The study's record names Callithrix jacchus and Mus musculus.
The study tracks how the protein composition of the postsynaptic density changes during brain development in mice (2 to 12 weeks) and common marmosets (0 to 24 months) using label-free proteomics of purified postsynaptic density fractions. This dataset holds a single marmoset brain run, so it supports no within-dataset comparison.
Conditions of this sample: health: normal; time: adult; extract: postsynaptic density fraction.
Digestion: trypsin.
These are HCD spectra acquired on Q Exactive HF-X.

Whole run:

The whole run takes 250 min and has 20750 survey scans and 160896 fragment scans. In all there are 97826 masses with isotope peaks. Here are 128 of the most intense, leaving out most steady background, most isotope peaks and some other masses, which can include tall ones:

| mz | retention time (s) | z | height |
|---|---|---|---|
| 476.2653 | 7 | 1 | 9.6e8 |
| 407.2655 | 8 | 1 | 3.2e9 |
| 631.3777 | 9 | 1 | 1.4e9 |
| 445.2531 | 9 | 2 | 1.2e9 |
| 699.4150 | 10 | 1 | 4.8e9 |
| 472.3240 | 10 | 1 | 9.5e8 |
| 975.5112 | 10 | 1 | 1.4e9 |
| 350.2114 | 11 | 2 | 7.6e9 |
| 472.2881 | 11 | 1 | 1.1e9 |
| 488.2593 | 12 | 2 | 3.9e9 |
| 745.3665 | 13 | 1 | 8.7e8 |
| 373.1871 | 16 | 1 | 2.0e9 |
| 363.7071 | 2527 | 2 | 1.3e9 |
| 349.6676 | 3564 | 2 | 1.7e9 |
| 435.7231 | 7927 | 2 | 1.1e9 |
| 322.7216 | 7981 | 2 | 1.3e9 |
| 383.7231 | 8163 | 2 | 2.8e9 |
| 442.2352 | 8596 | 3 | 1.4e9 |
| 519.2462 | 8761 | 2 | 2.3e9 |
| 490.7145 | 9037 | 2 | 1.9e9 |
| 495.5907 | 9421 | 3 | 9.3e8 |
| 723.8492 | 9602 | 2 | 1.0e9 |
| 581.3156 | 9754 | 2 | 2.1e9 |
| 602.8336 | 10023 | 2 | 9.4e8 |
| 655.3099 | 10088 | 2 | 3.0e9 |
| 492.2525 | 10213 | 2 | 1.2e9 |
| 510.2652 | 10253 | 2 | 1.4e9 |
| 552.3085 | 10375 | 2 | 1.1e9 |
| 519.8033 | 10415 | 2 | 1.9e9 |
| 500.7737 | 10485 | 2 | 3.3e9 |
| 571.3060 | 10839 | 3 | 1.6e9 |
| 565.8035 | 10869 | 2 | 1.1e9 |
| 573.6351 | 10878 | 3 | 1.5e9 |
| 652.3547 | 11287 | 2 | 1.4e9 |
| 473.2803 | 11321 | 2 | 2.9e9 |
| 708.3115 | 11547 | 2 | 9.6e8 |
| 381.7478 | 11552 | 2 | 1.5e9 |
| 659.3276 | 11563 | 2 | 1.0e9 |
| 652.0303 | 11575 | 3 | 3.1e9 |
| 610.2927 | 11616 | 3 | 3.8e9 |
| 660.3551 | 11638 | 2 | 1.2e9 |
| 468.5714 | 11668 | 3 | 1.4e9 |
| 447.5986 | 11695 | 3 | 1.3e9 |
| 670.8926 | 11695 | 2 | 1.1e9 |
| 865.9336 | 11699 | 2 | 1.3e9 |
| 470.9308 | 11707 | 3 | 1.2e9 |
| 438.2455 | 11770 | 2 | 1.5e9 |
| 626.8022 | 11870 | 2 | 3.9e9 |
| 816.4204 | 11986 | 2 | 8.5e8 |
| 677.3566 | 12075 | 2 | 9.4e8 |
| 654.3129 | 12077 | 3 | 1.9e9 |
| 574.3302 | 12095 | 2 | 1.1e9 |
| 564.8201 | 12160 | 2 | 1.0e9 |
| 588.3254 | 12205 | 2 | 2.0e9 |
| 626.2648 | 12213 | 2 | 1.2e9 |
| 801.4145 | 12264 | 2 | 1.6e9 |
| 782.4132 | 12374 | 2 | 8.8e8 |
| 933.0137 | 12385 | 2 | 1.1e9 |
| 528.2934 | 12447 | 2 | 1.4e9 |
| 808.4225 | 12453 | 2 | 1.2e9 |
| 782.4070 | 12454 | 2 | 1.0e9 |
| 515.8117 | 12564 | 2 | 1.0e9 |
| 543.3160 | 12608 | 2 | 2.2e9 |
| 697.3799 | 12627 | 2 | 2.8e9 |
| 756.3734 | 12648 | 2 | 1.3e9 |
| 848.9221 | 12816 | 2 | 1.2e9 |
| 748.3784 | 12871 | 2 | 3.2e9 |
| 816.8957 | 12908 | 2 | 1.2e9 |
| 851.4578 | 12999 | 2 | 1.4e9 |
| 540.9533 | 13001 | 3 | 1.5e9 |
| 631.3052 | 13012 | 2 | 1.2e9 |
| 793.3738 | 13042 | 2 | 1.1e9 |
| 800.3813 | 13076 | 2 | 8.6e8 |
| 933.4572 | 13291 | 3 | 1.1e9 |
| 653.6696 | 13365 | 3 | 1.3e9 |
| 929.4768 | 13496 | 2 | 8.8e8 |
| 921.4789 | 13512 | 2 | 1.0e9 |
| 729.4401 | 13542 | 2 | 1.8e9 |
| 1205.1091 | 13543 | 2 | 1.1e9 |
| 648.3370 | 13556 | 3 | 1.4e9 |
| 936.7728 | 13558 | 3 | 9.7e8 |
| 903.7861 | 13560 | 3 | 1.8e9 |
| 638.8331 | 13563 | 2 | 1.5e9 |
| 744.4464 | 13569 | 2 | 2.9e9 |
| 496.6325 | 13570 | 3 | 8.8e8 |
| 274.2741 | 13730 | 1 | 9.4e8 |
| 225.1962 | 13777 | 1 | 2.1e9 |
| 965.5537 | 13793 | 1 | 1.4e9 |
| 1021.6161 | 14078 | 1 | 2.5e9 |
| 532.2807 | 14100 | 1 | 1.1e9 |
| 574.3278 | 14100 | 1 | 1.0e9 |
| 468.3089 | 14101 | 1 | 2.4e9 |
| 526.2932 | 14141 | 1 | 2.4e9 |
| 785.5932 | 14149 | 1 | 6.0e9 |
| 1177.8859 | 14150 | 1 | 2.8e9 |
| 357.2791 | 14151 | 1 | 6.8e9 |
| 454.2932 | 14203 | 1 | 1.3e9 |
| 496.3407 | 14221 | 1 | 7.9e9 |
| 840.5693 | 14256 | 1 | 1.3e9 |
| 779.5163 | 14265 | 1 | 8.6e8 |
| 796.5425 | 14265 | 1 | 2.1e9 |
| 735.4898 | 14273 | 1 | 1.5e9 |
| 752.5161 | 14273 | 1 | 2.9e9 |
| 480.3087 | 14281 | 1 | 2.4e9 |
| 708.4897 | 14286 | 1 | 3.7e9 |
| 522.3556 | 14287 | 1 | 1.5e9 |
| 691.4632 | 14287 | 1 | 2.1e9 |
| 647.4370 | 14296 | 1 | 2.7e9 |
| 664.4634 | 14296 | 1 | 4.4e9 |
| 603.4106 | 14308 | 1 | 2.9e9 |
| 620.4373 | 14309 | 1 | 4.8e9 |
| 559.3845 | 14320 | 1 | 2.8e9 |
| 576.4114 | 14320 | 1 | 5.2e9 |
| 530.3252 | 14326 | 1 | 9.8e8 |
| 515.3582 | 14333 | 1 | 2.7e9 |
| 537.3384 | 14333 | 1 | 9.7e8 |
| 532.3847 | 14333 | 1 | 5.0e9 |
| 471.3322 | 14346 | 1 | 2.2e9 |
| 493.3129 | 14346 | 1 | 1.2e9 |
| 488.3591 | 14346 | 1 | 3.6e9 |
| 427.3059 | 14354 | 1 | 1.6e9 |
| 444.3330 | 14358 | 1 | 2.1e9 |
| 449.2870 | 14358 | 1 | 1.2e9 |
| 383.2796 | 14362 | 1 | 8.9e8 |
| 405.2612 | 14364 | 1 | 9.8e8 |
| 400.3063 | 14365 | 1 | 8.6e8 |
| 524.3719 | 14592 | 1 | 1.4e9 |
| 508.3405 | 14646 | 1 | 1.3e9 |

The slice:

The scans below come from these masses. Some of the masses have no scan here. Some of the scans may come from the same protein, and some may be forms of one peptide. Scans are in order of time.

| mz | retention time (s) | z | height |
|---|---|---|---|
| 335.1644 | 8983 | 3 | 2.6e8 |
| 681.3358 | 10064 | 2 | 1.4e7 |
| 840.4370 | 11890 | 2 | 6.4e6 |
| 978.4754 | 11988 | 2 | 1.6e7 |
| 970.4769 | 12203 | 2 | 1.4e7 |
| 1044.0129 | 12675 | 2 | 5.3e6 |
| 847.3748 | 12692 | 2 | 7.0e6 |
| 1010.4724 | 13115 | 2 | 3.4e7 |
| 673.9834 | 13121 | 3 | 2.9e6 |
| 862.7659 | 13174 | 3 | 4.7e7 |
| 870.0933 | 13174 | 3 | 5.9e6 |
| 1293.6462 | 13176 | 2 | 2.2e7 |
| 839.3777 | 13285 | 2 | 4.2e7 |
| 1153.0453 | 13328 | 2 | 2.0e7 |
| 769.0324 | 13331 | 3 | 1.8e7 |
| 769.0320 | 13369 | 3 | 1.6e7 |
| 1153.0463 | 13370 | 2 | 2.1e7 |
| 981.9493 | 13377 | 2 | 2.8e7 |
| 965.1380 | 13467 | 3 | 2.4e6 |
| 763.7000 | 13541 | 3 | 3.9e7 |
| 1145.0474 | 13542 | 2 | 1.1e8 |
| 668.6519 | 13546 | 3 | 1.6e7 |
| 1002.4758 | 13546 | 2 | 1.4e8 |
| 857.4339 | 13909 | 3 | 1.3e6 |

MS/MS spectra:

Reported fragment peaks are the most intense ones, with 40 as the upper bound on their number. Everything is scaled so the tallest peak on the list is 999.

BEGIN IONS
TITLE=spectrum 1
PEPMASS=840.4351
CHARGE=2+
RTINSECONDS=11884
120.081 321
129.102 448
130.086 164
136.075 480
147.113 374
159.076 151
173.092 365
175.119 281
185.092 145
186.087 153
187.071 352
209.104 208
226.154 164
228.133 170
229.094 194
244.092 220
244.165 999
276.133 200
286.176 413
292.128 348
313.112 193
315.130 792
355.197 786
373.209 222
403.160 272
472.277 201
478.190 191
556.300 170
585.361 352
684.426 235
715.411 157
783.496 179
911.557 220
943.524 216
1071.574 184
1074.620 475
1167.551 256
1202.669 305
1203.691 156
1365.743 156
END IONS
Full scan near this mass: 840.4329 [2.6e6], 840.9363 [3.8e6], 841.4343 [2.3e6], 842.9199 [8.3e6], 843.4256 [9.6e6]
ID: ADQYQYQVVLVEPK
Confidence: 0.99
Other contenders: none close
From: 2',3'-cyclic-nucleotide 3'-phosphodiesterase (CNP, A0A8I3X301)
Fragment assignments:
mz,ion
244.165,y(2)+
315.130,b(3)+
355.197,y(3)-H2O+
136.075,Y immonium
1074.620,y(9)+
129.102,y(1)-H2O+
147.113,y(1)+
187.071,b(2)+
585.361,y(5)+
292.128,internal-QY
1202.669,y(10)+
684.426,y(6)+
373.209,y(3)+
244.092,internal-DQ
911.557,y(8)+
472.277,y(4)+
478.190,b(4)+
783.496,y(7)+
228.133,internal-QV
226.154,y(2)-H2O+
130.086,y(1)-NH3+
1365.743,y(11)+
159.076,a(2)+

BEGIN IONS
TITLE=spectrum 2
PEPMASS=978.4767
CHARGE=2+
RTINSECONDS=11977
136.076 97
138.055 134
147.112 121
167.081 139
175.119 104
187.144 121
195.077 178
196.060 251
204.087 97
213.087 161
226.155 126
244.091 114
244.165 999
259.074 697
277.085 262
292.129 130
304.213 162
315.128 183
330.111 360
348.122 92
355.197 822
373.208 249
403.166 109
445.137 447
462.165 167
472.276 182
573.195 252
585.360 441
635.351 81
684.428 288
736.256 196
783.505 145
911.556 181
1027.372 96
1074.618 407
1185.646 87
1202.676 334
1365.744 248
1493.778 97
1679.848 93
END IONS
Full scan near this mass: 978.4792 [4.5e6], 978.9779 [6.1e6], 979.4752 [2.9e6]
Compared with scan 1, the neutral mass is about 276.08 Da heavier. The peaks in common include scan 1's y(3)+, y(4)+, y(5)+, y(6)+, y(8)+, y(9)+, y(10)+ and y(11)+.
ID: EM[Oxidation]ADQYQYQVVLVEPK
Confidence: 0.99
Other contenders: none close
From: 2',3'-cyclic-nucleotide 3'-phosphodiesterase (CNP, A0A8I3X301)
Fragment assignments:
mz,ion
244.165,y(2)+
355.197,y(3)-H2O+
259.074,b(2)-H2O+
445.137,b(4)-H2O+
585.360,y(5)+
1074.618,y(9)+
330.111,b(3)-H2O+
1202.676,y(10)+
684.428,y(6)+
277.085,b(2)+
573.195,b(5)-H2O+
373.208,y(3)+
1365.744,y(11)+
736.256,b(6)-H2O+
315.128,internal-ADQ
472.276,y(4)+
911.556,y(8)+
462.165,internal-M[Oxidation]ADQ
213.087,b(2)-CH4SO+
292.129,internal-QY
226.155,y(2)-H2O+
147.112,y(1)+
244.091,internal-DQ
136.076,Y immonium
1027.372,b(8)-H2O+
1679.848,y(14)+
348.122,b(3)+
1185.646,y(10)-NH3+

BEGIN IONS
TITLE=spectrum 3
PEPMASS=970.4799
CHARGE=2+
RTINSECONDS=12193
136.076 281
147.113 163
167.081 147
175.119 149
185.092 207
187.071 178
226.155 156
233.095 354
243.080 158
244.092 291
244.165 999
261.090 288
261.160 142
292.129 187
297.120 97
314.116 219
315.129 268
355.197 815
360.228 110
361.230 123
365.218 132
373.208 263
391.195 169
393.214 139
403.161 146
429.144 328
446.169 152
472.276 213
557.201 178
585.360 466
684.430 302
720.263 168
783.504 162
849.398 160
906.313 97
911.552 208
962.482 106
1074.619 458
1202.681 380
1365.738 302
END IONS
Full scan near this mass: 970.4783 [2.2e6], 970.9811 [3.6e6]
Compared with scan 2, this peptide measures about 15.99 Da lighter. Recurring here: scan 2's y(3)+, y(4)+, y(5)+, y(6)+, y(8)+, y(9)+, y(10)+ and y(11)+. Shifted by that mass: scan 2's b(2)+ to 261.090.
ID: EMADQYQYQVVLVEPK
Confidence: 0.99
Other contenders: none close
From: 2',3'-cyclic-nucleotide 3'-phosphodiesterase (CNP, A0A8I3X301)
Fragment assignments:
mz,ion
244.165,y(2)+
355.197,y(3)-H2O+
585.360,y(5)+
1074.619,y(9)+
1202.681,y(10)+
233.095,a(2)+
429.144,b(4)-H2O+
684.430,y(6)+
1365.738,y(11)+
244.092,internal-DQ
261.090,b(2)+
136.076,Y immonium
315.129,internal-ADQ
373.208,y(3)+
314.116,b(3)-H2O+
472.276,y(4)+
911.552,y(8)+
292.129,internal-QY
187.071,internal-AD
557.201,b(5)-H2O+
391.195,internal-YQV
720.263,b(6)-H2O+
147.113,y(1)+
783.504,y(7)+
243.080,b(2)-H2O+
226.155,y(2)-H2O+
446.169,internal-MADQ

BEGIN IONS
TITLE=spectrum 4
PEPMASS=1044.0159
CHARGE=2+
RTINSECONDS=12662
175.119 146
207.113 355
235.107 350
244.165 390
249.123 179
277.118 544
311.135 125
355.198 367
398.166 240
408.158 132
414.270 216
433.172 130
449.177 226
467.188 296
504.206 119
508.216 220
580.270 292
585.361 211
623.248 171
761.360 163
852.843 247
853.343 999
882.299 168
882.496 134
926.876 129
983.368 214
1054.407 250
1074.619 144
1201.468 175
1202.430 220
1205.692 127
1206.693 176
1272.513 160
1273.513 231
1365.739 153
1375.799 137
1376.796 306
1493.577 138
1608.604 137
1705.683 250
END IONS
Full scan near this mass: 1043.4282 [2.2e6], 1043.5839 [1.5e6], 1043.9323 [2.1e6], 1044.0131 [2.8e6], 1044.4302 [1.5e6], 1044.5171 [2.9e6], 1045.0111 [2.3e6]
Compared with scan 3, the neutral mass is about 147.07 Da heavier. The peaks in common include that scan's y(2)+, y(5)+, y(9)+ and y(11)+. Shifted by that mass: that scan's b(2)+ to 408.158 (b(3)+ here).
ID: FEMADQYQYQVVLVEPK
Confidence: 0.90
Other contenders: none close
From: 2',3'-cyclic-nucleotide 3'-phosphodiesterase (CNP, A0A8I3X301)
Fragment assignments:
mz,ion
277.118,b(2)+
244.165,y(2)+
355.198,y(3)-H2O+
585.361,y(5)+
249.123,a(2)+
1365.739,y(11)+
1074.619,y(9)+
408.158,b(3)+

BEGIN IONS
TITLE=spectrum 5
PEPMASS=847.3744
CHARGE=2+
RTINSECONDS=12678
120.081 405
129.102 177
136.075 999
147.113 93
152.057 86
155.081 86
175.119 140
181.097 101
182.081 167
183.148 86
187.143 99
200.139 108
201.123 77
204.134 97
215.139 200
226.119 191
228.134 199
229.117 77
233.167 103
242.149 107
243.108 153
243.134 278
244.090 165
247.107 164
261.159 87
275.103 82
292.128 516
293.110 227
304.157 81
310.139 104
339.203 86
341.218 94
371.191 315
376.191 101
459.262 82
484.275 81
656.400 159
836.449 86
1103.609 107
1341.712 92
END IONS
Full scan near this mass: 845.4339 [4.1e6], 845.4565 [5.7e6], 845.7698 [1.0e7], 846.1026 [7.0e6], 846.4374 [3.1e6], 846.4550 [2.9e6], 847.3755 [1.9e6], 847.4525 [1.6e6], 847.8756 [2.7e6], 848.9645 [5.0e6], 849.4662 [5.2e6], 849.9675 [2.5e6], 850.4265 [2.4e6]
ID: LEQLFEM[Oxidation]ADQYQY
Confidence: 0.85
Other contenders: none close
From: 2',3'-cyclic-nucleotide 3'-phosphodiesterase (CNP, A0A8I3X301)
Fragment assignments:
mz,ion
136.075,Y immonium
292.128,y(2)-H2O+
120.081,F immonium
371.191,b(3)+
243.134,b(2)+
293.110,y(2)-NH3+
215.139,a(2)+
182.081,y(1)+
244.090,internal-DQ
242.149,internal-QL
310.139,y(2)+
261.159,internal-LF
484.275,b(4)+

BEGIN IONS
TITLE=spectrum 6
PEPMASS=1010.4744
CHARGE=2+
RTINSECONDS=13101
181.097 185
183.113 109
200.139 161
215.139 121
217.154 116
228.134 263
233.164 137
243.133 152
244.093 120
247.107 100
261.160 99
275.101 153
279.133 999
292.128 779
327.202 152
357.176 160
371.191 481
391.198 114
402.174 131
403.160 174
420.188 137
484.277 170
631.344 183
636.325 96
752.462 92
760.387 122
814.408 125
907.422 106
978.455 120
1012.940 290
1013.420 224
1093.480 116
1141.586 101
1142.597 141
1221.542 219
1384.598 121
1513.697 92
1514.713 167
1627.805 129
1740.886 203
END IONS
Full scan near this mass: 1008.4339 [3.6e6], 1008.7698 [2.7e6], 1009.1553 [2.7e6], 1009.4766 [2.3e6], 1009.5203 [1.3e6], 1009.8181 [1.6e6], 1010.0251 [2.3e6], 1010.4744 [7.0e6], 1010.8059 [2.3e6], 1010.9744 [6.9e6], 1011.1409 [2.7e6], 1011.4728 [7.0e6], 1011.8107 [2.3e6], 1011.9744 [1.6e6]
Relative to scan 5, the neutral mass is about 326.20 Da heavier. Recurring here: that scan's b(2)+, b(3)+ and b(4)+. Shifted by that mass: scan 5's y(2)+ to 636.325 (y(5)+ here).
ID: LEQLFEM[Oxidation]ADQYQYQVV
Confidence: 0.99
Other contenders: none close
From: 2',3'-cyclic-nucleotide 3'-phosphodiesterase (CNP, A0A8I3X301)
Fragment assignments:
mz,ion
371.191,b(3)+
1221.542,b(10)+
631.344,b(5)+
484.277,b(4)+
243.133,b(2)+
327.202,y(3)-H2O+
420.188,internal-QYQ
760.387,b(6)+
215.139,a(2)+
1384.598,b(11)+
978.455,b(8)+
1093.480,b(9)+
217.154,y(2)+
391.198,internal-YQV
907.422,b(7)+
636.325,y(5)+

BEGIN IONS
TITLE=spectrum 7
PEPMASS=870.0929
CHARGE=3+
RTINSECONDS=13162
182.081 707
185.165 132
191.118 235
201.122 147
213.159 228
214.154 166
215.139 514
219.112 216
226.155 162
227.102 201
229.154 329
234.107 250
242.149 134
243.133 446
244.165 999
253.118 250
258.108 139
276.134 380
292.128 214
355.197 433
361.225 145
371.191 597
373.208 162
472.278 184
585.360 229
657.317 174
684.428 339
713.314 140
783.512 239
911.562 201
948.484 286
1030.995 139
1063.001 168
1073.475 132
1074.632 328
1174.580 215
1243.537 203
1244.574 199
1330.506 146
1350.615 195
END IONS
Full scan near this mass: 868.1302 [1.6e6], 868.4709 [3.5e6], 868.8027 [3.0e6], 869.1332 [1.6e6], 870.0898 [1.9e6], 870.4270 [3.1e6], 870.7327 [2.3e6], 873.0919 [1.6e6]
Relative to scan 2, the neutral mass is about 652.32 Da heavier. Shared peaks include that scan's y(2)+, y(3)+, y(4)+, y(5)+, y(6)+, y(8)+ and y(9)+.
ID: LEQLFEM[Oxidation]ADQYQYQVVLVEPK with a sodium ion in place of a proton (+21.982 Da) (unlocalised)
Confidence: 0.90
Other contenders: none close
From: 2',3'-cyclic-nucleotide 3'-phosphodiesterase (CNP, A0A8I3X301)
Fragment assignments:
mz,ion
244.165,y(2)+
371.191,b(3)+
215.139,a(2)+
243.133,b(2)+
355.197,y(3)-H2O+
684.428,y(6)+
1074.632,y(9)+
783.512,y(7)+
585.360,y(5)+
213.159,internal-VL
1174.580,y(19)-H2O++
292.128,internal-QY
1243.537,b(10)+
227.102,internal-EP
911.562,y(8)+
472.278,y(4)+
1063.001,y(17)++
214.154,internal-QL-CO
373.208,y(3)+
226.155,y(2)-H2O+
1030.995,y(17)-CH4SO++
258.108,internal-EQ
242.149,internal-QL
185.165,internal-VL-CO

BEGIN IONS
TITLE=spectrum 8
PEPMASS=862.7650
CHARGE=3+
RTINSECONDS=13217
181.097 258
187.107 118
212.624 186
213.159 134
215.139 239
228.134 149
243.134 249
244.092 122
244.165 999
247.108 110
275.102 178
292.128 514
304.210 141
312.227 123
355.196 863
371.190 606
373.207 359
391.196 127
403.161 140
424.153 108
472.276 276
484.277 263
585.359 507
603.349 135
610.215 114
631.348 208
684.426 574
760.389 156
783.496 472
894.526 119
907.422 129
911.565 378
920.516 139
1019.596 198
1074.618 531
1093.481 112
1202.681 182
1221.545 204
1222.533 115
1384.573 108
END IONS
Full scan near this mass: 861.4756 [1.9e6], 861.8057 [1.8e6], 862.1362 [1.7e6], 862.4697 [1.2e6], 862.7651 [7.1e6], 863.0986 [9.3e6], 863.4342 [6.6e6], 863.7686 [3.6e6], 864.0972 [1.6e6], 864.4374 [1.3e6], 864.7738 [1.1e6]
Compared with scan 7, this peptide measures about 21.98 Da lighter. Shared peaks include scan 7's y(2)+, y(3)+, y(4)+, y(5)+, y(6)+, y(7)+, y(8)+ and y(9)+. Shifted by that mass: scan 7's b(10)+ to 1221.545.
ID: LEQLFEM[Oxidation]ADQYQYQVVLVEPK
Confidence: 0.99
Other contenders: none close
From: 2',3'-cyclic-nucleotide 3'-phosphodiesterase (CNP, A0A8I3X301)
Fragment assignments:
mz,ion
244.165,y(2)+
355.196,y(3)-H2O+
371.190,b(3)+
684.426,y(6)+
1074.618,y(9)+
292.128,internal-QY
585.359,y(5)+
783.496,y(7)+
911.565,y(8)+
373.207,y(3)+
472.276,y(4)+
484.277,b(4)+
243.134,b(2)+
215.139,a(2)+
631.348,b(5)+
1221.545,b(10)+
1202.681,y(10)+
760.389,b(6)+
228.134,internal-QV
603.349,a(5)+
213.159,internal-VL
907.422,b(7)+
391.196,internal-YQV
312.227,internal-VVL
244.092,internal-DQ
894.526,y(8)-NH3+
187.107,y(3)++
1093.481,b(9)+
424.153,internal-FEM[Oxidation]

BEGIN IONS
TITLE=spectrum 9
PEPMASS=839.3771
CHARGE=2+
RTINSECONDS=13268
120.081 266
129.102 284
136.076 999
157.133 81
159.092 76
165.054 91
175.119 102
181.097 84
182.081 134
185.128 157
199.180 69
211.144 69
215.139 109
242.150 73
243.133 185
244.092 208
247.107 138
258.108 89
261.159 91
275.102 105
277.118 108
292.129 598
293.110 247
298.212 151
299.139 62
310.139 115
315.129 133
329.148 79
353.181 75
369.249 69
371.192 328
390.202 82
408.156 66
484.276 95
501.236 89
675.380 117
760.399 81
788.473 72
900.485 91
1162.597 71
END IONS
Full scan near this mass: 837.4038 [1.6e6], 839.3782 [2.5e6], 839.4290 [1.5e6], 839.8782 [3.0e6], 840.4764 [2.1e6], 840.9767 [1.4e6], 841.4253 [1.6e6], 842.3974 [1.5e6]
Relative to scan 5, this peptide measures about 15.99 Da lighter. Shared peaks include scan 5's b(2)+, b(3)+, b(4)+, y(1)+ and y(2)+.
ID: LEQLFEMADQYQY
Confidence: 0.99
Other contenders: none close
From: 2',3'-cyclic-nucleotide 3'-phosphodiesterase (CNP, A0A8I3X301)
Fragment assignments:
mz,ion
136.076,Y immonium
292.129,y(2)-H2O+
371.192,b(3)+
120.081,F immonium
293.110,y(2)-NH3+
244.092,internal-DQ
243.133,b(2)+
182.081,y(1)+
315.129,internal-ADQ
310.139,y(2)+
215.139,a(2)+
277.118,internal-FE
484.276,b(4)+
261.159,internal-LF
258.108,internal-EQ
390.202,internal-LFE
353.181,b(3)-H2O+
242.150,internal-QL
408.156,internal-FEM

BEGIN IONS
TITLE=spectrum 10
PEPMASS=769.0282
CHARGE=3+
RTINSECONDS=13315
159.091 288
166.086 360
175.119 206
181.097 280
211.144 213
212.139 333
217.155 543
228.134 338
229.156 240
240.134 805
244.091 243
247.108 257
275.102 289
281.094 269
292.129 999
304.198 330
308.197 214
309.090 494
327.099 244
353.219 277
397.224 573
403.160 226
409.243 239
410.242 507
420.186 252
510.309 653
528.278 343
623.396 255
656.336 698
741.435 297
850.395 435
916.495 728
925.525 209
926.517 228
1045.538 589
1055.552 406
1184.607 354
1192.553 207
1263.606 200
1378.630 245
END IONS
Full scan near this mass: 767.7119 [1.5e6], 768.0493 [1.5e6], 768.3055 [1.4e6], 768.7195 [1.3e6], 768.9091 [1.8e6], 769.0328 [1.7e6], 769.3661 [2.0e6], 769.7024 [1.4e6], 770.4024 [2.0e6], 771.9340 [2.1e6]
Relative to scan 6, this peptide measures about 285.13 Da heavier. The peaks in common include that scan's y(2)+. Shifted by that mass: that scan's b(6)+ to 1045.538 (b(8)+ here), b(8)+ to 1263.606 (b(10)+ here), b(9)+ to 1378.630 (b(11)+ here).
ID: ERLEQLFEM[Oxidation]ADQYQYQVV
Confidence: 0.90
Other contenders: none close
From: 2',3'-cyclic-nucleotide 3'-phosphodiesterase (CNP, A0A8I3X301)
Fragment assignments:
mz,ion
916.495,b(7)+
656.336,b(5)+
1045.538,b(8)+
217.155,y(2)+
528.278,b(4)+
420.186,internal-QYQ
1378.630,b(11)+
1263.606,b(10)+

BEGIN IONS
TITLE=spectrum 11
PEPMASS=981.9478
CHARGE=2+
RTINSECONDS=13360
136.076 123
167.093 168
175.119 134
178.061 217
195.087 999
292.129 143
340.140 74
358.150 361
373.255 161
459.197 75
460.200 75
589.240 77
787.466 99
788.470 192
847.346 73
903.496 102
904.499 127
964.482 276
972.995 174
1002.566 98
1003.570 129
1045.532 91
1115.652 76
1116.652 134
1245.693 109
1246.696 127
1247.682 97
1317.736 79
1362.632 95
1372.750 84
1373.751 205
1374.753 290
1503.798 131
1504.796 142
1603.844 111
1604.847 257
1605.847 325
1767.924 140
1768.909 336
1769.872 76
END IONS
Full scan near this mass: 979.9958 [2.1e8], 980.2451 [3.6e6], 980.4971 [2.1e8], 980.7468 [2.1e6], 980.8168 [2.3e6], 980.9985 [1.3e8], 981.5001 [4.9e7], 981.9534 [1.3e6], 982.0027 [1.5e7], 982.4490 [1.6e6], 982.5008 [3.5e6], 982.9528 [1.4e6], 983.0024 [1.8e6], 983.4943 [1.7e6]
ID: ERLEQLFEMADQYQY
Confidence: 0.60
Other contenders: none close
From: 2',3'-cyclic-nucleotide 3'-phosphodiesterase (CNP, A0A8I3X301), if the peptide is right
Fragment assignments:
mz,ion
292.129,y(2)-H2O+
136.076,Y immonium
1362.632,b(11)+
1045.532,b(8)+

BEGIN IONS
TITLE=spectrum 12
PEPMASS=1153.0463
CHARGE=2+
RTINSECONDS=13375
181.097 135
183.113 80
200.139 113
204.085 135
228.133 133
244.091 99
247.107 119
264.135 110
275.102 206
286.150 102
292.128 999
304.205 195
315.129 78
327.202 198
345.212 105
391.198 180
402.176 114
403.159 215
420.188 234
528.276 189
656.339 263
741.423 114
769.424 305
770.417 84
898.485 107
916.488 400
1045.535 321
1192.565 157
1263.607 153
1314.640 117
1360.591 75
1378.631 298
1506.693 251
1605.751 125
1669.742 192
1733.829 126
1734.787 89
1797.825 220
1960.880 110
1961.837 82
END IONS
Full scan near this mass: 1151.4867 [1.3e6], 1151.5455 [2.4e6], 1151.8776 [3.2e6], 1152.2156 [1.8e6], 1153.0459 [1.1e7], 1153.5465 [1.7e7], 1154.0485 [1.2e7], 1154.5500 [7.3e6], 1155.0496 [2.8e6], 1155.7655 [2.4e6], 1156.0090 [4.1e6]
Same neutral mass as scan 10, at another charge. The peaks in common include scan 10's b(4)+, b(5)+, b(7)+, b(8)+, b(10)+ and b(11)+.
ID: ERLEQLFEM[Oxidation]ADQYQYQVV
Confidence: 0.99
Other contenders: none close
From: 2',3'-cyclic-nucleotide 3'-phosphodiesterase (CNP, A0A8I3X301)
Fragment assignments:
mz,ion
292.128,internal-QY
916.488,b(7)+
1045.535,b(8)+
769.424,b(6)+
1378.631,b(11)+
656.339,b(5)+
1506.693,b(12)+
420.188,internal-QYQ
1797.825,b(14)+
327.202,y(3)-H2O+
1669.742,b(13)+
528.276,b(4)+
391.198,internal-YQV
1192.565,b(9)+
1263.607,b(10)+
228.133,internal-QV
1605.751,b(13)-CH4SO+
1314.640,b(11)-CH4SO+
741.423,a(6)+
200.139,internal-QV-CO
1960.880,b(15)+
264.135,internal-QY-CO
898.485,b(7)-H2O+
345.212,y(3)+
286.150,b(2)+
244.091,internal-DQ
315.129,internal-ADQ

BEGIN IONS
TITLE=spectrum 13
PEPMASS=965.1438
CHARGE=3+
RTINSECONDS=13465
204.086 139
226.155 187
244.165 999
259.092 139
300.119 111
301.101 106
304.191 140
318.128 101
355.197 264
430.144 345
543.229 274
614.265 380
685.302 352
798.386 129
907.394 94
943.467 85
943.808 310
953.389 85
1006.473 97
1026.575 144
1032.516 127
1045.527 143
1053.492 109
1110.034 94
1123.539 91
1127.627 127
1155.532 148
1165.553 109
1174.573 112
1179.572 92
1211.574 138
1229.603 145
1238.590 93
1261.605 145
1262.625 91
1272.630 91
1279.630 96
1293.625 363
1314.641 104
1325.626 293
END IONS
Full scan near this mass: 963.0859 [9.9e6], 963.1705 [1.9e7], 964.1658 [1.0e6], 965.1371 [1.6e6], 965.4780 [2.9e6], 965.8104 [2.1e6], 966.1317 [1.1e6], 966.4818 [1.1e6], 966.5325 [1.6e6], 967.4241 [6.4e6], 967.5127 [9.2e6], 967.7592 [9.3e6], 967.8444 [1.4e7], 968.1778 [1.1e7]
ID: ERLEQLFEM[Oxidation]ADQYQYQVVLVEPK + a sodium ion in place of a proton (+21.982 Da) (site open)
Confidence: 0.25
Other contenders: none close
From: 2',3'-cyclic-nucleotide 3'-phosphodiesterase (CNP, A0A8I3X301), if the peptide is right
Fragment assignments:
mz,ion
244.165,y(2)+
943.808,precursor-CH4SO+++
1325.626,b(21)++
355.197,y(3)-H2O+
226.155,y(2)-H2O+
1045.527,b(8)+
1211.574,b(19)++
1174.573,b(9)-H2O+

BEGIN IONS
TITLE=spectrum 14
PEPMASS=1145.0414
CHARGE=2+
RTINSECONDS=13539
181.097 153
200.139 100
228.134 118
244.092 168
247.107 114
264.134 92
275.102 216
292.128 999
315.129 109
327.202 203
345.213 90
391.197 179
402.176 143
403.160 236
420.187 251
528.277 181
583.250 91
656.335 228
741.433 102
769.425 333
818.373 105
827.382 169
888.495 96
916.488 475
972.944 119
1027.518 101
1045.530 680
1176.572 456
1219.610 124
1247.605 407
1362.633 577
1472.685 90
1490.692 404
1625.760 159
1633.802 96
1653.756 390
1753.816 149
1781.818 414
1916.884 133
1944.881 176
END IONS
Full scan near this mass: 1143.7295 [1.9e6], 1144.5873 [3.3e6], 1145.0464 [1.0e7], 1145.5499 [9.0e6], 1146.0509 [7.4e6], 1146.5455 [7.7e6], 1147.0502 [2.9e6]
Against scan 10, this peptide measures about 15.99 Da lighter. The peaks in common include scan 10's b(4)+, b(5)+, b(7)+ and b(8)+. Moved by the same mass: that scan's b(10)+ to 1247.605, b(11)+ to 1362.633.
ID: ERLEQLFEMADQYQYQVV
Confidence: 0.99
Other contenders: none close
From: 2',3'-cyclic-nucleotide 3'-phosphodiesterase (CNP, A0A8I3X301)
Fragment assignments:
mz,ion
292.128,internal-QY
1045.530,b(8)+
1362.633,b(11)+
916.488,b(7)+
1176.572,b(9)+
1781.818,b(14)+
1247.605,b(10)+
1490.692,b(12)+
1653.756,b(13)+
769.425,b(6)+
420.187,internal-QYQ
656.335,b(5)+
327.202,y(3)-H2O+
528.277,b(4)+
391.197,internal-YQV
1944.881,b(15)+
827.382,b(13)++
244.092,internal-DQ
1625.760,a(13)+
1753.816,a(14)+
1916.884,a(15)+
1219.610,a(10)+
972.944,b(15)++
228.134,internal-QV
315.129,internal-ADQ
818.373,b(13)-H2O++
1027.518,b(8)-H2O+
200.139,internal-QV-CO
888.495,a(7)+
264.134,internal-QY-CO
583.250,internal-QYQY
345.213,y(3)+
1472.685,b(12)-H2O+

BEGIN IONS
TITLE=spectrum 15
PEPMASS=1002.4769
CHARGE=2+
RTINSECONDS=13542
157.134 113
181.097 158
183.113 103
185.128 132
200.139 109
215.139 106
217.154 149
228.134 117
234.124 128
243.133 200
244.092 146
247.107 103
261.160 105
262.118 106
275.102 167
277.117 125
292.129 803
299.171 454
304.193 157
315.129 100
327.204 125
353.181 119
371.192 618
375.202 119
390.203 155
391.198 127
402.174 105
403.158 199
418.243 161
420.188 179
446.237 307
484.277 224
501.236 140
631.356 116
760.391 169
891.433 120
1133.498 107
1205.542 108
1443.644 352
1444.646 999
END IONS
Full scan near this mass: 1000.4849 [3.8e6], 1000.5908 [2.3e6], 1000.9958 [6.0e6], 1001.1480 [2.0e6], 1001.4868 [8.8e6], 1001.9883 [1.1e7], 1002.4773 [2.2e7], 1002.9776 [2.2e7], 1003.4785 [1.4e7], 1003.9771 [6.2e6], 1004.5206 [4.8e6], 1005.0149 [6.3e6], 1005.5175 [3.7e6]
Against scan 6, this peptide measures about 15.99 Da lighter. Recurring here: that scan's b(2)+, b(3)+, b(4)+, b(5)+, b(6)+ and y(2)+. Shifted by that mass: that scan's b(7)+ to 891.433, b(10)+ to 1205.542.
ID: LEQLFEMADQYQYQVV
Confidence: 0.99
Other contenders: none close
From: 2',3'-cyclic-nucleotide 3'-phosphodiesterase (CNP, A0A8I3X301)
Fragment assignments:
mz,ion
371.192,b(3)+
484.277,b(4)+
243.133,b(2)+
420.188,internal-QYQ
760.391,b(6)+
390.203,internal-LFE
217.154,y(2)+
391.198,internal-YQV
327.204,y(3)-H2O+
891.433,b(7)+
353.181,b(3)-H2O+
631.356,b(5)+
1205.542,b(10)+
215.139,a(2)+
315.129,internal-ADQ

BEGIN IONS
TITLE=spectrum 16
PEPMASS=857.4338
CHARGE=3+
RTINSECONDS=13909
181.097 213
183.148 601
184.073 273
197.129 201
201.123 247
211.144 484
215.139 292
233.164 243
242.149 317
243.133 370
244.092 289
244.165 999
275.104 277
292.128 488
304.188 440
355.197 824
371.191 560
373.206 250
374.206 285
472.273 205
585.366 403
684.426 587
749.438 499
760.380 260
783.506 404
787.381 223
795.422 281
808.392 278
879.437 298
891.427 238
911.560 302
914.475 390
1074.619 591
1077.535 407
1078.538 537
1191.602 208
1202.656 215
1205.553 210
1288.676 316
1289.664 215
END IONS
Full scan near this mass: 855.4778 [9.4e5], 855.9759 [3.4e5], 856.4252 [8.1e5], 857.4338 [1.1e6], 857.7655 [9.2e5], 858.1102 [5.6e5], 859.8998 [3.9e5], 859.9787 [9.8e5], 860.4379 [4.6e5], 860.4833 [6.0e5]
Relative to scan 8, the neutral mass is about 15.99 Da lighter. The peaks in common include scan 8's y(3)+, y(4)+, y(5)+, y(6)+, y(7)+, y(8)+, y(9)+ and y(10)+. Moved by the same mass: scan 8's b(7)+ to 891.427, b(10)+ to 1205.553.
ID: LEQLFEMADQYQYQVVLVEPK
Confidence: 0.99
Other contenders: none close
From: 2',3'-cyclic-nucleotide 3'-phosphodiesterase (CNP, A0A8I3X301)
Fragment assignments:
mz,ion
244.165,y(2)+
355.197,y(3)-H2O+
1074.619,y(9)+
684.426,y(6)+
371.191,b(3)+
292.128,internal-QY
783.506,y(7)+
585.366,y(5)+
243.133,b(2)+
242.149,internal-QL
911.560,y(8)+
215.139,a(2)+
244.092,internal-DQ
760.380,b(6)+
373.206,y(3)+
891.427,b(7)+
1202.656,y(10)+
1205.553,b(10)+
472.273,y(4)+

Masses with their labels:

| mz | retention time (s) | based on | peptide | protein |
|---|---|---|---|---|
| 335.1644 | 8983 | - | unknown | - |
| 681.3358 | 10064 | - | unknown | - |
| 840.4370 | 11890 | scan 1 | ADQYQYQVVLVEPK | CNP |
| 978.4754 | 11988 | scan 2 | EM[Oxidation]ADQYQYQVVLVEPK | CNP |
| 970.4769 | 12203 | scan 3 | EMADQYQYQVVLVEPK | CNP |
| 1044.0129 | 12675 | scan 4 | FEMADQYQYQVVLVEPK | CNP |
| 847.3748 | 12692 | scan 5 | LEQLFEM[Oxidation]ADQYQY | CNP |
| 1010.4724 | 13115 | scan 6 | LEQLFEM[Oxidation]ADQYQYQVV | CNP |
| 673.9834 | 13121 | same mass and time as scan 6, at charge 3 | LEQLFEM[Oxidation]ADQYQYQVV | CNP |
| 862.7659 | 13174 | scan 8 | LEQLFEM[Oxidation]ADQYQYQVVLVEPK | CNP |
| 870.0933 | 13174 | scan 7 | LEQLFEM[Oxidation]ADQYQYQVVLVEPK + a sodium ion in place of a proton (+21.982 Da) (site open) | CNP |
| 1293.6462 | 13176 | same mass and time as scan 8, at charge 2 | LEQLFEM[Oxidation]ADQYQYQVVLVEPK | CNP |
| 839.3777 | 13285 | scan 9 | LEQLFEMADQYQY | CNP |
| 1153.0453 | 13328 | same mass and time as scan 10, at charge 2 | ERLEQLFEM[Oxidation]ADQYQYQVV | CNP |
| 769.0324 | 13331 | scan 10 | ERLEQLFEM[Oxidation]ADQYQYQVV | CNP |
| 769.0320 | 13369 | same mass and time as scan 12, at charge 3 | ERLEQLFEM[Oxidation]ADQYQYQVV | CNP |
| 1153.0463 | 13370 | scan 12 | ERLEQLFEM[Oxidation]ADQYQYQVV | CNP |
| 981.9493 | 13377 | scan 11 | ERLEQLFEMADQYQY (uncertain) | CNP, if the peptide is right |
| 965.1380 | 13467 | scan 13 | ERLEQLFEM[Oxidation]ADQYQYQVVLVEPK with a sodium ion in place of a proton (+21.982 Da); the site is not settled (only a guess) | CNP, if the peptide is right |
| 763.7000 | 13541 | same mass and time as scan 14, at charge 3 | ERLEQLFEMADQYQYQVV | CNP |
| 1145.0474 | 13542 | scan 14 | ERLEQLFEMADQYQYQVV | CNP |
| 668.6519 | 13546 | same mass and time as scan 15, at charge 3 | LEQLFEMADQYQYQVV | CNP |
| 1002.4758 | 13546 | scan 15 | LEQLFEMADQYQYQVV | CNP |
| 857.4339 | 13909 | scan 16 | LEQLFEMADQYQYQVVLVEPK | CNP |

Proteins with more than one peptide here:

- Scans 1, 2, 3, 4, 5, 6, 7, 8, 9, 10, 12, 14, 15 and 16: 7 peptides of 2',3'-cyclic-nucleotide 3'-phosphodiesterase (CNP, A0A8I3X301). These scans cover residues 211-233 of its 503 residues. Scans 11 and 13 may belong here too.